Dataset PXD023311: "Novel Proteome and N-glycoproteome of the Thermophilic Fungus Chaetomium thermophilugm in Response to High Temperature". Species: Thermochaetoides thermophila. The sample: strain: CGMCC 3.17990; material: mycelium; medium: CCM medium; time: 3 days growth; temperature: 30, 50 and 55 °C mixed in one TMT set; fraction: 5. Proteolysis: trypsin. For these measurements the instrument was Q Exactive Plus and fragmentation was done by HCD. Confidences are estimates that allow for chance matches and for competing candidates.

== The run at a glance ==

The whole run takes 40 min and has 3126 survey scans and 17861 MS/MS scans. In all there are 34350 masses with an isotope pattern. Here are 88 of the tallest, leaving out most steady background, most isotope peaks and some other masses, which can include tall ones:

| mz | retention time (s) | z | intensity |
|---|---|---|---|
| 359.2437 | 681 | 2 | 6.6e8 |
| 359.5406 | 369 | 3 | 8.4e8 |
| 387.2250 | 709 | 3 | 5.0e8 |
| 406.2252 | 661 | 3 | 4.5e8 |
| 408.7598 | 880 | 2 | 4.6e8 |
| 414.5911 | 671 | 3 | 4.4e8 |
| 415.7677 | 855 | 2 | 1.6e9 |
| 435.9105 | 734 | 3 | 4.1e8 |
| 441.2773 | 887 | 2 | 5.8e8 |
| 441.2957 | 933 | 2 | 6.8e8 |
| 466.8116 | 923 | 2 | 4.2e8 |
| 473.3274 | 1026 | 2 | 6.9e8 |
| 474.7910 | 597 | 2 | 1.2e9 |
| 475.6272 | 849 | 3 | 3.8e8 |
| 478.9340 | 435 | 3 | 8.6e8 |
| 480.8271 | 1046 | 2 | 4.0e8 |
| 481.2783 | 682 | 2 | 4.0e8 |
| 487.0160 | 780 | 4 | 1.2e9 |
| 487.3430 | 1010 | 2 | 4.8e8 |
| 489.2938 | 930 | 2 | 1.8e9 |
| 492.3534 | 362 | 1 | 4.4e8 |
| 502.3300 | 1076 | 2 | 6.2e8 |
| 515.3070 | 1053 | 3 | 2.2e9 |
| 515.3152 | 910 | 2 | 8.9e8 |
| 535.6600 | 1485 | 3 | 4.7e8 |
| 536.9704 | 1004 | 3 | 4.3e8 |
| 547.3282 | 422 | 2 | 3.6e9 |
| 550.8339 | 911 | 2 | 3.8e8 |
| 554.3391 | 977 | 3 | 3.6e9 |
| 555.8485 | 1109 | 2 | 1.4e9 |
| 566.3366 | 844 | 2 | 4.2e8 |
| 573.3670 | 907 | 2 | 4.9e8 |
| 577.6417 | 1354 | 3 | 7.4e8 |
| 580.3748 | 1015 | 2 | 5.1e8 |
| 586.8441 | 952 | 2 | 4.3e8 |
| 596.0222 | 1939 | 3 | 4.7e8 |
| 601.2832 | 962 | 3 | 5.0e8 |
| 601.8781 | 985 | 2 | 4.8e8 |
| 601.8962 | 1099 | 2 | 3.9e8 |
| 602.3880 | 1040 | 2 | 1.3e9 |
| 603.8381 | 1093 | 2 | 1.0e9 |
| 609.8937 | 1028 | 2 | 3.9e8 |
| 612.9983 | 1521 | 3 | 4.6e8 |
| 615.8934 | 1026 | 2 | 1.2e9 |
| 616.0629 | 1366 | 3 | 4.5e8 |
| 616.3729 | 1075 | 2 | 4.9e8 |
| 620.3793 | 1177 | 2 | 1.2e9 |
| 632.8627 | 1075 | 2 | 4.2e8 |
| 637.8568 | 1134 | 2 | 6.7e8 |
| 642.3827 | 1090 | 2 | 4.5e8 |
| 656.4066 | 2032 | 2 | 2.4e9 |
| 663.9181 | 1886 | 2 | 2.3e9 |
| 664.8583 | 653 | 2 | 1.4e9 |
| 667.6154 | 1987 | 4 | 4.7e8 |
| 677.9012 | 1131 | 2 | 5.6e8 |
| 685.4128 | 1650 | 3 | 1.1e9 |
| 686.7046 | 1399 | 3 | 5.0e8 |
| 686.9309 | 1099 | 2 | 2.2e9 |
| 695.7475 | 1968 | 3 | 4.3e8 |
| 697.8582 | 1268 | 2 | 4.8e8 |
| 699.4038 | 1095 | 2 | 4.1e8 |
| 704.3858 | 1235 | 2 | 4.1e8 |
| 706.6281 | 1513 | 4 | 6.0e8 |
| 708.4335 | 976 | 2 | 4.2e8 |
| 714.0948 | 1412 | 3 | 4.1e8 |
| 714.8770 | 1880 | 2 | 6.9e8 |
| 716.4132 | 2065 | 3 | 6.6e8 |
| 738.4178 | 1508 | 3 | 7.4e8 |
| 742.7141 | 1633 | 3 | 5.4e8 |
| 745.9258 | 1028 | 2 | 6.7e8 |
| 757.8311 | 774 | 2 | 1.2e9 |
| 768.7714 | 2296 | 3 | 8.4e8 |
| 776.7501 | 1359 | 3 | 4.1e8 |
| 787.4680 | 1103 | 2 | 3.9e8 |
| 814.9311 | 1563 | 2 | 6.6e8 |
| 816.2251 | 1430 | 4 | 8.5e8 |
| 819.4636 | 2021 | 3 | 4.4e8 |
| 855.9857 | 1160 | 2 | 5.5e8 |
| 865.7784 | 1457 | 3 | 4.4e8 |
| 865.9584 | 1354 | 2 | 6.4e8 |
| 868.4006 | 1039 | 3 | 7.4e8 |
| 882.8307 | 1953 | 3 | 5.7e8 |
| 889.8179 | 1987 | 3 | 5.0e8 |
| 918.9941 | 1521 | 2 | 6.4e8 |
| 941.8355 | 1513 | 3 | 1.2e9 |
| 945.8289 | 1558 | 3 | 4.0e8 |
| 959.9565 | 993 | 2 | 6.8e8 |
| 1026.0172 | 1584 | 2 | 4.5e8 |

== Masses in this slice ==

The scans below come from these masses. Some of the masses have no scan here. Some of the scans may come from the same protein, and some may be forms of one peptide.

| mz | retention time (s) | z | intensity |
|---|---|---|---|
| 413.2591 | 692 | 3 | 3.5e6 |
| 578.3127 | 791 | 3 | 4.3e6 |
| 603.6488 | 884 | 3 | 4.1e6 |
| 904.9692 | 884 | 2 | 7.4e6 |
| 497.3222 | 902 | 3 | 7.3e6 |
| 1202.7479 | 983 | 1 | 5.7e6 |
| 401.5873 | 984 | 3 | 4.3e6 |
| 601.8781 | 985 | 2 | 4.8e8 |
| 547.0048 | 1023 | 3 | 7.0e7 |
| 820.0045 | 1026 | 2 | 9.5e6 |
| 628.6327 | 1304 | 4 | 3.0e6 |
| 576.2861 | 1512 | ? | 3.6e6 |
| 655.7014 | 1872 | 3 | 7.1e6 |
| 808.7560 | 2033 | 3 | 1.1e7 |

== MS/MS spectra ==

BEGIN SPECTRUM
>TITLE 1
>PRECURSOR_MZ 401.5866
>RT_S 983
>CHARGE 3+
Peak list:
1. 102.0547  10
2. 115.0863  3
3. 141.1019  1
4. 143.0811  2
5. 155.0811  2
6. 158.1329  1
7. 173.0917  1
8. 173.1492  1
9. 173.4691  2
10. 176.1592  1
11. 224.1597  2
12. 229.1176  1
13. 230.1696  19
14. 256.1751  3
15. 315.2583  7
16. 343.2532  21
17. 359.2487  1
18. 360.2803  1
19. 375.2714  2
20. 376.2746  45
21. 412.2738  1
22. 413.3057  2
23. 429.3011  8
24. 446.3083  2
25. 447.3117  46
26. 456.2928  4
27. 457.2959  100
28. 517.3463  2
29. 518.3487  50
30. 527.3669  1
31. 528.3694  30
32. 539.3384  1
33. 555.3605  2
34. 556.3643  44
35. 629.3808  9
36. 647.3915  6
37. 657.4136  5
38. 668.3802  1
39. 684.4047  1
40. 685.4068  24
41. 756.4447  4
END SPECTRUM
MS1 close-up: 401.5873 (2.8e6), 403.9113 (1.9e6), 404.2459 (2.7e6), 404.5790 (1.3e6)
Labelled peaks: 102.0547 imm(E) | 115.0863 int. AA-CO | 143.0811 int. AA | 224.1597 y(2)^2 | 229.1176 int. VE | 230.1696 whole tag | 315.2583 a(1) | 343.2532 b(1) | 359.2487 y(1)-NH3 | 376.2746 y(1) | 429.3011 a(2) | 447.3117 y(2) | 457.2959 b(2) | 518.3487 y(3) | 528.3694 a(3) | 539.3384 b(3)-NH3 | 556.3643 b(3) | 629.3808 y(4)-H2O | 647.3915 y(4) | 657.4136 a(4) | 668.3802 b(4)-NH3 | 685.4068 b(4) | 756.4447 b(5)
Possible peptides:
1. (tmt)-INVEAAK(tmt)	99%

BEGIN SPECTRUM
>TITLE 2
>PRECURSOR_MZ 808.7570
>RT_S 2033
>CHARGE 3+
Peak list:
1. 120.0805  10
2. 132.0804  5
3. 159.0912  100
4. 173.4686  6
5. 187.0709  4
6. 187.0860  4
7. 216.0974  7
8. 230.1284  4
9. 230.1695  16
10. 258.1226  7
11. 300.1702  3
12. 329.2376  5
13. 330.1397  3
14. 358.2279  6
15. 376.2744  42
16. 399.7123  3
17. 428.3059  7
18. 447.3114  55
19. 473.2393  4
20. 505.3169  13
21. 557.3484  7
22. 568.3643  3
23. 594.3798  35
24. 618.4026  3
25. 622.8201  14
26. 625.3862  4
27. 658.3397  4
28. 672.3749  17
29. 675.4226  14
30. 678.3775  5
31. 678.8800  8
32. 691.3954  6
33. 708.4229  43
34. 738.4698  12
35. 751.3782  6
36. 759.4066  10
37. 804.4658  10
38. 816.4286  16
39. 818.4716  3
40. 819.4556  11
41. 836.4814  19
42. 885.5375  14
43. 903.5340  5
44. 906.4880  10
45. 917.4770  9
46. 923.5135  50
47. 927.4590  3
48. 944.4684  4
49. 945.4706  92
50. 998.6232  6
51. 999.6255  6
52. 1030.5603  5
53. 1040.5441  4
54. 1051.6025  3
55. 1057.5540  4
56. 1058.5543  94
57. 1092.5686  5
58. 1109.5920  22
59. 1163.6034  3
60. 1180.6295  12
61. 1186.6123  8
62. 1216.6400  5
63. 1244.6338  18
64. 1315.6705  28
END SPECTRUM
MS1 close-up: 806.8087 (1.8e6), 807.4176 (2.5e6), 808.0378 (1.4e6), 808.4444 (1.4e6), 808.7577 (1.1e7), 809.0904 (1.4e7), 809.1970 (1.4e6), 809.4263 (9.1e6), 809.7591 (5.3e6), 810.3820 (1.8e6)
Labelled peaks: 120.0805 imm(F) | 159.0912 imm(W) | 187.0709 int. GE | 216.0974 int. SQ | 230.1284 int. WA-CO | 230.1695 whole tag | 258.1226 int. WA | 300.1702 int. LW | 329.2376 b(1) | 330.1397 int. SQN | 376.2744 y(1) | 428.3059 b(2) | 447.3114 y(2) | 557.3484 b(3) | 594.3798 y(3) | 672.3749 b(4) | 691.3954 y(4)-NH3 | 708.4229 y(4) | 759.4066 b(5) | 816.4286 b(6) | 819.4556 y(5)-NH3 | 836.4814 y(5) | 906.4880 y(6)-NH3 | 917.4770 a(7) | 923.5135 y(6) | 927.4590 b(7)-H2O | 945.4706 b(7) | 1030.5603 a(8) | 1040.5441 b(8)-H2O | 1058.5543 b(8) | 1092.5686 y(7)-NH3 | 1109.5920 y(7) | 1163.6034 y(8)-NH3 | 1180.6295 y(8) | 1216.6400 a(9) | 1244.6338 b(9) | 1315.6705 b(10)
Possible peptides:
1. (tmt)-VVEDSGELWAWSQNFAK(tmt)	99%

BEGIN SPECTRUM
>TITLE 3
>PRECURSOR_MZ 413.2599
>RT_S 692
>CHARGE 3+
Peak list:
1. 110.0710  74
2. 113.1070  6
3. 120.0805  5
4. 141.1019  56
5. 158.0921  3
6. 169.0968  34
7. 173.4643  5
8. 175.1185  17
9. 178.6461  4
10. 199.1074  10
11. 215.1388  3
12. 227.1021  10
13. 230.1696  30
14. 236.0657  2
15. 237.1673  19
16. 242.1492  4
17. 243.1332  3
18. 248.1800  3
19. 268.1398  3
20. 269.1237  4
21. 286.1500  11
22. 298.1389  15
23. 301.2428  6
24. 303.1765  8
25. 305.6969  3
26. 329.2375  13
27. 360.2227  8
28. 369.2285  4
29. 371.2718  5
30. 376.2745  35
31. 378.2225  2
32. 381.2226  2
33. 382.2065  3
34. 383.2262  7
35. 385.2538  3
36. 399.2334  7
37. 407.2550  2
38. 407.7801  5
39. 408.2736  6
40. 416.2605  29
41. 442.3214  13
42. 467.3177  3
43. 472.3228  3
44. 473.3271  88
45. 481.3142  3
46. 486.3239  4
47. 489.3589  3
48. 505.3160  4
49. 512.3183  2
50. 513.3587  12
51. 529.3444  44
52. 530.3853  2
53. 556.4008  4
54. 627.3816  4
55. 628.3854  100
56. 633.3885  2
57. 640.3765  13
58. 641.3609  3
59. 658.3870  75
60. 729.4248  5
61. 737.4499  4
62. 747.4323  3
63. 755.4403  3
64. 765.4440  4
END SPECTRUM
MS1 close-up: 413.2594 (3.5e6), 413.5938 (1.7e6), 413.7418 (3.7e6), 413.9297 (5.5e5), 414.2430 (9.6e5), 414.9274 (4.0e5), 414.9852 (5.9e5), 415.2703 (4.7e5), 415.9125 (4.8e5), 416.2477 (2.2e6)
Labelled peaks: 110.0710 imm(H) | 230.1696 whole tag | 237.1673 y(2)^2 | 301.2428 a(1) | 305.6969 y(3)^2 | 329.2375 b(1) | 376.2745 y(1) | 383.2262 b(5)^2 | 407.2550 precursor-H2O^3 | 442.3214 b(2) | 473.3271 y(2) | 513.3587 b(3) | 628.3854 b(4) | 737.4499 a(5) | 747.4323 b(5)-H2O | 765.4440 b(5)
Possible peptides:
1. (tmt)-VLADHPK(tmt)	99%

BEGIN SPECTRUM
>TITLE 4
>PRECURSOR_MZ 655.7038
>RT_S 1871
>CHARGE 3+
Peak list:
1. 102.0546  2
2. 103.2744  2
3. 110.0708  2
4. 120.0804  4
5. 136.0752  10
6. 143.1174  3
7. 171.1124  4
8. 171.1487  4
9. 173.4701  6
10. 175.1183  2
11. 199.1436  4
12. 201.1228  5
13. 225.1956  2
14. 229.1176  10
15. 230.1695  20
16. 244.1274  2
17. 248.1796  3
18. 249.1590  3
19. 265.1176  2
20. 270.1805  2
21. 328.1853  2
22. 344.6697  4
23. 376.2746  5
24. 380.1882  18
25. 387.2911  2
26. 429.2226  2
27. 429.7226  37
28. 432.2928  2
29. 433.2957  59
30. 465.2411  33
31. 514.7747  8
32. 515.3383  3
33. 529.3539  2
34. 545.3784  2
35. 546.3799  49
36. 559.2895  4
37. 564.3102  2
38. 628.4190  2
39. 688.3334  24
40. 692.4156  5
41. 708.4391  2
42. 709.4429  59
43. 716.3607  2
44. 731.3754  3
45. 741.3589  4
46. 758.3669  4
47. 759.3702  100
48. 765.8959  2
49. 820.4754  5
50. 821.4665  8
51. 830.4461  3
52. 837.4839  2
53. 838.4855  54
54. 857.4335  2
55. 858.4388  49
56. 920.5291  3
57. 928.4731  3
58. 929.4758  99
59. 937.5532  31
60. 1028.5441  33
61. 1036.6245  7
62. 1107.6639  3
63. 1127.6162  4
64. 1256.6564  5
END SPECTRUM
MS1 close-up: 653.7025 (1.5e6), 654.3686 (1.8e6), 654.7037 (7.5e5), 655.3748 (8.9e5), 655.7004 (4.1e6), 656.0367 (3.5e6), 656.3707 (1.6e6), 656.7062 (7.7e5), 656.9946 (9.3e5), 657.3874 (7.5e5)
Labelled peaks: -
Possible peptides: not identified

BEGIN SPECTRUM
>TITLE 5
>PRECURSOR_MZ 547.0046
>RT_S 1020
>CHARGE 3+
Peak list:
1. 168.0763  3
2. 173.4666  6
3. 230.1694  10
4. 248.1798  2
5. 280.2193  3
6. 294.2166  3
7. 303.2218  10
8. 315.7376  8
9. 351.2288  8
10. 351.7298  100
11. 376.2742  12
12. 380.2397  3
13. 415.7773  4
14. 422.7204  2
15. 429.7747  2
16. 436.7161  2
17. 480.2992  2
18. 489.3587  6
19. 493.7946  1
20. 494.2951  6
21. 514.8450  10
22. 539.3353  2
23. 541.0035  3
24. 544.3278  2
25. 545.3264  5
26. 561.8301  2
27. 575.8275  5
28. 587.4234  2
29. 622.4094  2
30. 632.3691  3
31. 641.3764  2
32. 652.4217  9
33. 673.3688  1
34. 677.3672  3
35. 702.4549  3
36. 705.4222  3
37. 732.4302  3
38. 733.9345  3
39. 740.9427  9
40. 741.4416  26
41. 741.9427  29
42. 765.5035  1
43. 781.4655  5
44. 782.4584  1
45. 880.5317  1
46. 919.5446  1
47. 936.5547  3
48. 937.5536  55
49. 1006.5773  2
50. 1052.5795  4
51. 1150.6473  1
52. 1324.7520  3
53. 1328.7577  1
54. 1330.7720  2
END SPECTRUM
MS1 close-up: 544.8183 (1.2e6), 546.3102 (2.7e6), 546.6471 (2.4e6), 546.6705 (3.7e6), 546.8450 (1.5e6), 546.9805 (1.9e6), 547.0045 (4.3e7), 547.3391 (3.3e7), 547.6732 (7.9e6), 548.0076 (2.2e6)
Labelled peaks: 230.1694 whole tag | 294.2166 b(1)^2 | 351.7298 b(2)^2 | 376.2742 y(1) | 380.2397 b(3)^2 | 429.7747 b(4)^2 | 489.3587 y(2) | 494.2951 b(5)^2 | 541.0035 precursor-H2O^3 | 575.8275 b(6)^2 | 587.4234 b(1) | 632.3691 b(7)^2 | 652.4217 y(3) | 702.4549 b(2) | 781.4655 y(4) | 880.5317 y(5) | 919.5446 y(6)-H2O | 937.5536 y(6) | 1052.5795 y(7) | 1150.6473 b(6)
Possible peptides:
1. (tmt)-K(tmt)N(deam)GVEYLK(tmt)	99%

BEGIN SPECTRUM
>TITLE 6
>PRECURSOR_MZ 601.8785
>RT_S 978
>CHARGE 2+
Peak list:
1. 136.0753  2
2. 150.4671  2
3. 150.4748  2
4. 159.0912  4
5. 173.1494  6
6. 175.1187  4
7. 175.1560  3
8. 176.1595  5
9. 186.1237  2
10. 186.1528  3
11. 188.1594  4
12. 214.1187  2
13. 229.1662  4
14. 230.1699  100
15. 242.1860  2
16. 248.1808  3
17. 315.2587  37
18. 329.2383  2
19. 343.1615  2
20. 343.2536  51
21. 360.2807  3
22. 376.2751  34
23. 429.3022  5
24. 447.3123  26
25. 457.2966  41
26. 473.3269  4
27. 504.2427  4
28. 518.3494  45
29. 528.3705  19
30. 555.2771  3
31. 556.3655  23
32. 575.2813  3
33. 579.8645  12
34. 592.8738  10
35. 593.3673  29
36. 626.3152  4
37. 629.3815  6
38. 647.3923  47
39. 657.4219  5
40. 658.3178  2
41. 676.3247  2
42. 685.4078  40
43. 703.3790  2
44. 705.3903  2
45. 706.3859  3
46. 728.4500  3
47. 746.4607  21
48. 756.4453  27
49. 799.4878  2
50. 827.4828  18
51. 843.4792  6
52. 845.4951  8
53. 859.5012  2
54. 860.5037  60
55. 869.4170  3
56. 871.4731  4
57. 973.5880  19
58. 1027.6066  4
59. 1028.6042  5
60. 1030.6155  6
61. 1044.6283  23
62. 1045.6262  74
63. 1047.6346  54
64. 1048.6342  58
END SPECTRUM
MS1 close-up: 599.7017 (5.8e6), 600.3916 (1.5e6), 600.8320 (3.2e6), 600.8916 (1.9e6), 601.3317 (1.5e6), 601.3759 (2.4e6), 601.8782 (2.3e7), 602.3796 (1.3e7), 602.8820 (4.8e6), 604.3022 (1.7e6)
Same neutral mass as scan 1, in a different charge state and at about the same time. The peaks in common include scan 1's b(2), b(3), b(4), b(5), y(1), y(2), y(3) and y(4).
Labelled peaks: 186.1237 int. NV-CO | 214.1187 int. NV | 230.1699 whole tag | 315.2587 a(1) | 343.1615 int. NVE | 343.2536 b(1) | 376.2751 y(1) | 429.3022 a(2) | 447.3123 y(2) | 457.2966 b(2) | 518.3494 y(3) | 528.3705 a(3) | 556.3655 b(3) | 592.8738 precursor-H2O^2 | 593.3673 precursor-NH3^2 | 629.3815 y(4)-H2O | 647.3923 y(4) | 685.4078 b(4) | 728.4500 y(5)-H2O | 746.4607 y(5) | 756.4453 b(5) | 799.4878 a(6) | 827.4828 b(6) | 843.4792 y(6)-NH3 | 860.5037 y(6)
Possible peptides:
1. (tmt)-INVEAAK(tmt)	99%

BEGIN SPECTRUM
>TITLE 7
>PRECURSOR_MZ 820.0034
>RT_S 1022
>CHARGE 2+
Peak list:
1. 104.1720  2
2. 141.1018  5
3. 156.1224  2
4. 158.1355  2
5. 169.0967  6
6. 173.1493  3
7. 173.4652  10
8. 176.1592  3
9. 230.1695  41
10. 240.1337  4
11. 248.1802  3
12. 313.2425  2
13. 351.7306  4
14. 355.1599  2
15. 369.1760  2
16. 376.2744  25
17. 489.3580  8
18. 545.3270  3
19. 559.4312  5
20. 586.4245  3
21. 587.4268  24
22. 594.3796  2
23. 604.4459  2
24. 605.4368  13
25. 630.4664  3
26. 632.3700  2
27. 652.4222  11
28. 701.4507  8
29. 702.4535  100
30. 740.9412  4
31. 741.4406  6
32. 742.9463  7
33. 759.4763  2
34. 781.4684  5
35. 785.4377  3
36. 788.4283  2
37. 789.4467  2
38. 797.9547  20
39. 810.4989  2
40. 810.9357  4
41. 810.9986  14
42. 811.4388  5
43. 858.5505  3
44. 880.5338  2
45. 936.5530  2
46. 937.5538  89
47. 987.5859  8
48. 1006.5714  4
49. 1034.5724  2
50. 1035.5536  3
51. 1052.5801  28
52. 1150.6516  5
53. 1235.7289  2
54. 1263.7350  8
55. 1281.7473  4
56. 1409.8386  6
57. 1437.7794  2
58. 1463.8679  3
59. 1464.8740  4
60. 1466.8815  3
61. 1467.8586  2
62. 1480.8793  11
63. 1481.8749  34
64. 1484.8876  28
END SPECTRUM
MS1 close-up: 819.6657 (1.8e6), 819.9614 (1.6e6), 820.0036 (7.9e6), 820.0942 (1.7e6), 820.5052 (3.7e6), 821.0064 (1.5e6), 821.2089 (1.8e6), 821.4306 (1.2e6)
Same neutral mass as scan 5, in a different charge state and at about the same time. Recurring here: that scan's b(7)^2, y(1), y(2), y(3), y(4), y(5), y(6) and y(7).
Labelled peaks: 230.1695 whole tag | 376.2744 y(1) | 489.3580 y(2) | 559.4312 a(1) | 587.4268 b(1) | 632.3700 b(7)^2 | 652.4222 y(3) | 702.4535 b(2) | 759.4763 b(3) | 781.4684 y(4) | 810.9986 precursor-H2O^2 | 858.5505 b(4) | 880.5338 y(5) | 937.5538 y(6) | 987.5859 b(5) | 1034.5724 y(7)-H2O | 1035.5536 y(7)-NH3 | 1052.5801 y(7) | 1150.6516 b(6) | 1263.7350 b(7)
Possible peptides:
1. (tmt)-K(tmt)N(deam)GVEYLK(tmt)	99%

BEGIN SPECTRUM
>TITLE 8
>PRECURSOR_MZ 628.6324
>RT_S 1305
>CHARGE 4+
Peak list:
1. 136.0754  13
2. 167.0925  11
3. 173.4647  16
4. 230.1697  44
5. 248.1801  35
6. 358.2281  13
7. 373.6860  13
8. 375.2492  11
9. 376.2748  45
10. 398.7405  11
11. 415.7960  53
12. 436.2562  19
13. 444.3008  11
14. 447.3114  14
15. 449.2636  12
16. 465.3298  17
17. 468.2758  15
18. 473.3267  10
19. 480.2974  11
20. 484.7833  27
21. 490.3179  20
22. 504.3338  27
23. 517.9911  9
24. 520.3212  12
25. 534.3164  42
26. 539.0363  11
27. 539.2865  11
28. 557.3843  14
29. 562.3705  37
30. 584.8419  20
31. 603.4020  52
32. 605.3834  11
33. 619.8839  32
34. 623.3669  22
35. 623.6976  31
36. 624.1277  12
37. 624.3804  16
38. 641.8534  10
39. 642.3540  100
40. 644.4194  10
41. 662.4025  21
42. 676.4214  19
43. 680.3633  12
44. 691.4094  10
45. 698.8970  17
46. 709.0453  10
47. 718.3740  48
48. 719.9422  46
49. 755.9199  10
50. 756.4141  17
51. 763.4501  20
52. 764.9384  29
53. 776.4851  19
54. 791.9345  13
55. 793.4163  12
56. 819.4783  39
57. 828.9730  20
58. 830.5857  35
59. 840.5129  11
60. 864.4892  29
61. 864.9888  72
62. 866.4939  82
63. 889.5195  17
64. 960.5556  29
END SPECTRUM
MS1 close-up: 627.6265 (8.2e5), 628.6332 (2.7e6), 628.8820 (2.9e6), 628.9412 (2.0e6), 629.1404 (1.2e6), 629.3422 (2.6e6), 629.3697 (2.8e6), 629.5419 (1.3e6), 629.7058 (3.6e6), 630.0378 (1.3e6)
Labelled peaks: 230.1697 whole tag | 375.2492 y(5)^3 | 376.2748 y(1) | 415.7960 y(3)^2 | 444.3008 b(2) | 465.3298 y(4)^2 | 480.2974 y(8)^3 | 517.9911 y(9)^3 | 557.3843 b(3) | 562.3705 y(5)^2 | 619.8839 y(6)^2 | 623.3669 y(13)^3 | 623.6976 y(13)^3+i | 624.1277 precursor-H2O^4 | 624.3804 precursor-NH3^4 | 644.4194 b(4) | 676.4214 y(7)^2 | 719.9422 y(8)^2 | 776.4851 y(9)^2 | 791.9345 b(13)^2 | 830.5857 y(3) | 840.5129 y(11)^2 | 889.5195 b(7) | 960.5556 b(8)
Possible peptides:
1. (tmt)-TIISSTGALSLDH(cam)VPK(tmt)K(tmt)	85%

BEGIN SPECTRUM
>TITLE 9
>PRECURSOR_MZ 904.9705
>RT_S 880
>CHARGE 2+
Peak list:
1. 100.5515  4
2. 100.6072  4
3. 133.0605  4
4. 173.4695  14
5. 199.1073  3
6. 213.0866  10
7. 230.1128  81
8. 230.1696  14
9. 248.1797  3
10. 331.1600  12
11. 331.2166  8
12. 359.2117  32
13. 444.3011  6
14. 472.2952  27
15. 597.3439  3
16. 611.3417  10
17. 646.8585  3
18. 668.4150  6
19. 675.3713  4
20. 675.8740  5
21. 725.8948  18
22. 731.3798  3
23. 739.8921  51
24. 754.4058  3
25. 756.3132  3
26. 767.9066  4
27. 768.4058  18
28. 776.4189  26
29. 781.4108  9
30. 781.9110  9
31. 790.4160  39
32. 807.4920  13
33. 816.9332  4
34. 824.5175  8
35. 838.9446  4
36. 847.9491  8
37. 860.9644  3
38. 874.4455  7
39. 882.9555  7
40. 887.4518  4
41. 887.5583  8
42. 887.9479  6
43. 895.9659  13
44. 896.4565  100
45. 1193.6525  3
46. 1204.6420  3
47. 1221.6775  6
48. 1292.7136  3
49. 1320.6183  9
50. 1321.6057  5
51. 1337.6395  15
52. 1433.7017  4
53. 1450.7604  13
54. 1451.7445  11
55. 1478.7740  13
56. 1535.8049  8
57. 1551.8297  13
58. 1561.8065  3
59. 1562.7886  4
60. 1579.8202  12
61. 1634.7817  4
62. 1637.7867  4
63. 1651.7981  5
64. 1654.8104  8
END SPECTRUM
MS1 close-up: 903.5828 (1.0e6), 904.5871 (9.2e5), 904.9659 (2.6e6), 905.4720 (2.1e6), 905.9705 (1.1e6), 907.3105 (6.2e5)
Labelled peaks: 133.0605 y(1) | 199.1073 int. TP | 213.0866 y(2)-NH3 | 230.1128 y(2) | 230.1696 whole tag | 331.1600 y(3) | 331.2166 a(1) | 359.2117 b(1) | 444.3011 a(2) | 472.2952 b(2) | 611.3417 b(9)^2 | 646.8585 b(10)^2 | 668.4150 b(4) | 675.3713 b(11)^2 | 675.8740 b(11)^2+i | 731.3798 b(12)-NH3^2 | 739.8921 b(12)^2 | 756.3132 y(8)-H2O | 781.4108 b(13)-H2O^2 | 781.9110 b(13)-H2O^2+i | 790.4160 b(13)^2 | 807.4920 b(5)-NH3 | 824.5175 b(5) | 838.9446 b(14)^2 | 895.9659 precursor-H2O^2 | 896.4565 precursor-NH3^2 | 1204.6420 b(9)-NH3 | 1221.6775 b(9) | 1292.7136 b(10) | 1320.6183 y(13)-NH3 | 1337.6395 y(13) | 1433.7017 y(14)-NH3 | 1478.7740 b(12) | 1551.8297 a(13) | 1561.8065 b(13)-H2O | 1562.7886 b(13)-NH3 | 1579.8202 b(13)
Possible peptides:
1. (tmt)-ELPVRPNGEAGETPN	99%

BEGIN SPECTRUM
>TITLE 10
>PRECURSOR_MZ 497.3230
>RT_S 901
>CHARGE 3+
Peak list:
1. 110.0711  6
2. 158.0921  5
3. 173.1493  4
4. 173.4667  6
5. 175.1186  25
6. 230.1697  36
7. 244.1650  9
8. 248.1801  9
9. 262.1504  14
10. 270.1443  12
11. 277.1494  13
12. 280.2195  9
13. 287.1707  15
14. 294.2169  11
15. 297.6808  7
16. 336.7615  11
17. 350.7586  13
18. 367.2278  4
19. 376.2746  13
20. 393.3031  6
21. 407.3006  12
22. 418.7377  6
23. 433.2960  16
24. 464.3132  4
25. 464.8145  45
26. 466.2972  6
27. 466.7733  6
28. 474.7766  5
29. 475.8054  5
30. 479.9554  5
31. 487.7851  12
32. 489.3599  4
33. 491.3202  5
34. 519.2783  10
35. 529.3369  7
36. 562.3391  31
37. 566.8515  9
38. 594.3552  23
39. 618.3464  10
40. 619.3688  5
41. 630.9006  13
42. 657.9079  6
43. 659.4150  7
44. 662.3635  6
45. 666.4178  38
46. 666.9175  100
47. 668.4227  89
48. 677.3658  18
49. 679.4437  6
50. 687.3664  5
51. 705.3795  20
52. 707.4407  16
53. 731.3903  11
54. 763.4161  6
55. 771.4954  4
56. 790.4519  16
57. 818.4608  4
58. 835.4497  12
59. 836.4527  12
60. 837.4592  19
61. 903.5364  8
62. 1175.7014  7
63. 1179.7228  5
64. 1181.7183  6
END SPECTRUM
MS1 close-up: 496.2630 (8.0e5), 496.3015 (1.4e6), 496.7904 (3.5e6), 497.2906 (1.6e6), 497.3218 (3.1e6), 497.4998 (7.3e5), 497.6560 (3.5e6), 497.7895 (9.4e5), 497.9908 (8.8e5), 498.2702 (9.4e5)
Labelled peaks: 230.1697 whole tag | 294.2169 b(1)^2 | 350.7586 b(2)^2 | 376.2746 y(1) | 407.3006 b(3)^2 | 433.2960 y(2) | 464.8145 b(4)^2 | 491.3202 precursor-H2O^3 | 529.3369 b(5)^2 | 562.3391 y(3) | 677.3658 y(4) | 790.4519 y(5) | 903.5364 y(6)
Possible peptides:
1. (tmt)-K(tmt)ILDEGK(tmt)	99%

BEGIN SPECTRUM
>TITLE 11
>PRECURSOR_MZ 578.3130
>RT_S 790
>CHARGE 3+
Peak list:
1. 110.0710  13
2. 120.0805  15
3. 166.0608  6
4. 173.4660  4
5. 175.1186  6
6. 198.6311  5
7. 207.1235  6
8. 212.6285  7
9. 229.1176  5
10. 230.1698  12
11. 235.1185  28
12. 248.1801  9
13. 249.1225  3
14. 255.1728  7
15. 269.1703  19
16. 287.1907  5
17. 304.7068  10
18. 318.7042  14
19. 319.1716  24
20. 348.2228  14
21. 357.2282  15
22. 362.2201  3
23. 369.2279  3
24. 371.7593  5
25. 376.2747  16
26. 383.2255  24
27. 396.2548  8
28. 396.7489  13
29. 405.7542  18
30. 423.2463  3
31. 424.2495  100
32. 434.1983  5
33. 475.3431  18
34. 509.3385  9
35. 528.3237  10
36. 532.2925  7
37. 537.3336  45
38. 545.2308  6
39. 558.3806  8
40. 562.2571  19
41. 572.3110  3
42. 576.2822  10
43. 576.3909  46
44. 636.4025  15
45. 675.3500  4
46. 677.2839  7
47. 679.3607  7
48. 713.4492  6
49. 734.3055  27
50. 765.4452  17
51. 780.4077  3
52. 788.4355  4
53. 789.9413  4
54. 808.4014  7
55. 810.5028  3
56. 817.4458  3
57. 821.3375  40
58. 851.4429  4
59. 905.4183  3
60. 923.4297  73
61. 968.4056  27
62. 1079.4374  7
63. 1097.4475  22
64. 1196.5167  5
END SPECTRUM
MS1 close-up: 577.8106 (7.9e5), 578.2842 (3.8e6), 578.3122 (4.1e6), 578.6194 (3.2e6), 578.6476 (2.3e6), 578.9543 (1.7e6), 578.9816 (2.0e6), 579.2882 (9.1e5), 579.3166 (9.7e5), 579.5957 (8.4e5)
Labelled peaks: 110.0710 imm(H) | 120.0805 imm(F) | 230.1698 whole tag | 287.1907 b(1) | 348.2228 y(4)-H2O^2 | 357.2282 y(4)^2 | 376.2747 y(1) | 396.7489 y(5)-H2O^2 | 405.7542 y(5)^2 | 475.3431 y(2) | 532.2925 b(4) | 558.3806 y(3)-H2O | 572.3110 precursor-H2O^3 | 576.3909 y(3) | 679.3607 b(5) | 713.4492 y(4) | 780.4077 a(6) | 808.4014 b(6) | 810.5028 y(5) | 905.4183 b(7)-H2O | 923.4297 b(7)
Possible peptides:
1. (tmt)-GTGSFEDPHTVK(tmt)	99%
Likely co-fragmented peptide: (tmt)-GHIVEFSGDQDGSR (3+, m/z 578.29): 175.1186 y(1) | 319.1716 y(3) | 424.2495 b(2) | 434.1983 y(4) | 537.3336 b(3) | 562.2571 y(5) | 636.4025 b(4) | 677.2839 y(6) | 734.3055 y(7) | 765.4452 b(5) | 821.3375 y(8) | 968.4056 y(9) | 1097.4475 y(10) | 1196.5167 y(11)

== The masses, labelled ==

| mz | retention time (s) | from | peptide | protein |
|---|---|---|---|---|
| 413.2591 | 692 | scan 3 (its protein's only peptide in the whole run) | (tmt)-VLADHPK(tmt) | Uncharacterized protein (G0SBG1) (rests on one peptide) |
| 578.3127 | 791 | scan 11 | (tmt)-GTGSFEDPHTVK(tmt) | CTHT_0048590 |
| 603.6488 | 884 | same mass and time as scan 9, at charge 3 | (tmt)-ELPVRPNGEAGETPN | Tyrosine--tRNA ligase (G0S9B8) |
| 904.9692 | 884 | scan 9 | (tmt)-ELPVRPNGEAGETPN | Tyrosine--tRNA ligase (G0S9B8) |
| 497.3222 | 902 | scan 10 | (tmt)-K(tmt)ILDEGK(tmt) | Tyrosine--tRNA ligase (G0S9B8) |
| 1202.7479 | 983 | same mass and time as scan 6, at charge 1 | (tmt)-INVEAAK(tmt) | CTHT_0048590 |
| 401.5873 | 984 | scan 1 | (tmt)-INVEAAK(tmt) | CTHT_0048590 |
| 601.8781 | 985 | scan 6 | (tmt)-INVEAAK(tmt) | CTHT_0048590 |
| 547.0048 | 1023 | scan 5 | (tmt)-K(tmt)N(deam)GVEYLK(tmt) | CTHT_0048590 |
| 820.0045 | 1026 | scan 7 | (tmt)-K(tmt)N(deam)GVEYLK(tmt) | CTHT_0048590 |
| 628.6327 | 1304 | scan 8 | (tmt)-TIISSTGALSLDH(cam)VPK(tmt)K(tmt) | CTHT_0048590 |
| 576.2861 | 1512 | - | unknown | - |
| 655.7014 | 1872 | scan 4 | unknown | - |
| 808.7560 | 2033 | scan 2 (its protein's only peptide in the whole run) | (tmt)-VVEDSGELWAWSQNFAK(tmt) | Peptidase S33 tripeptidyl aminopeptidase-like C-terminal domain-containing protein (G0S310) (rests on one peptide) |

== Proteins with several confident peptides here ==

- Scans 1, 5, 6, 7, 8 and 11: 4 peptides of Dihydrolipoamide dehydrogenase (CTHT_0048590, G0SB20, Chaetomium thermophilum). These scans cover residues 141-160, 196-212 and 287-293 of its 504 residues.
- Scans 9 and 10: 2 peptides of Tyrosine--tRNA ligase (CTHT_0045260, G0S9B8, Chaetomium thermophilum). These scans cover residues 28-34 and 385-399 of its 399 residues.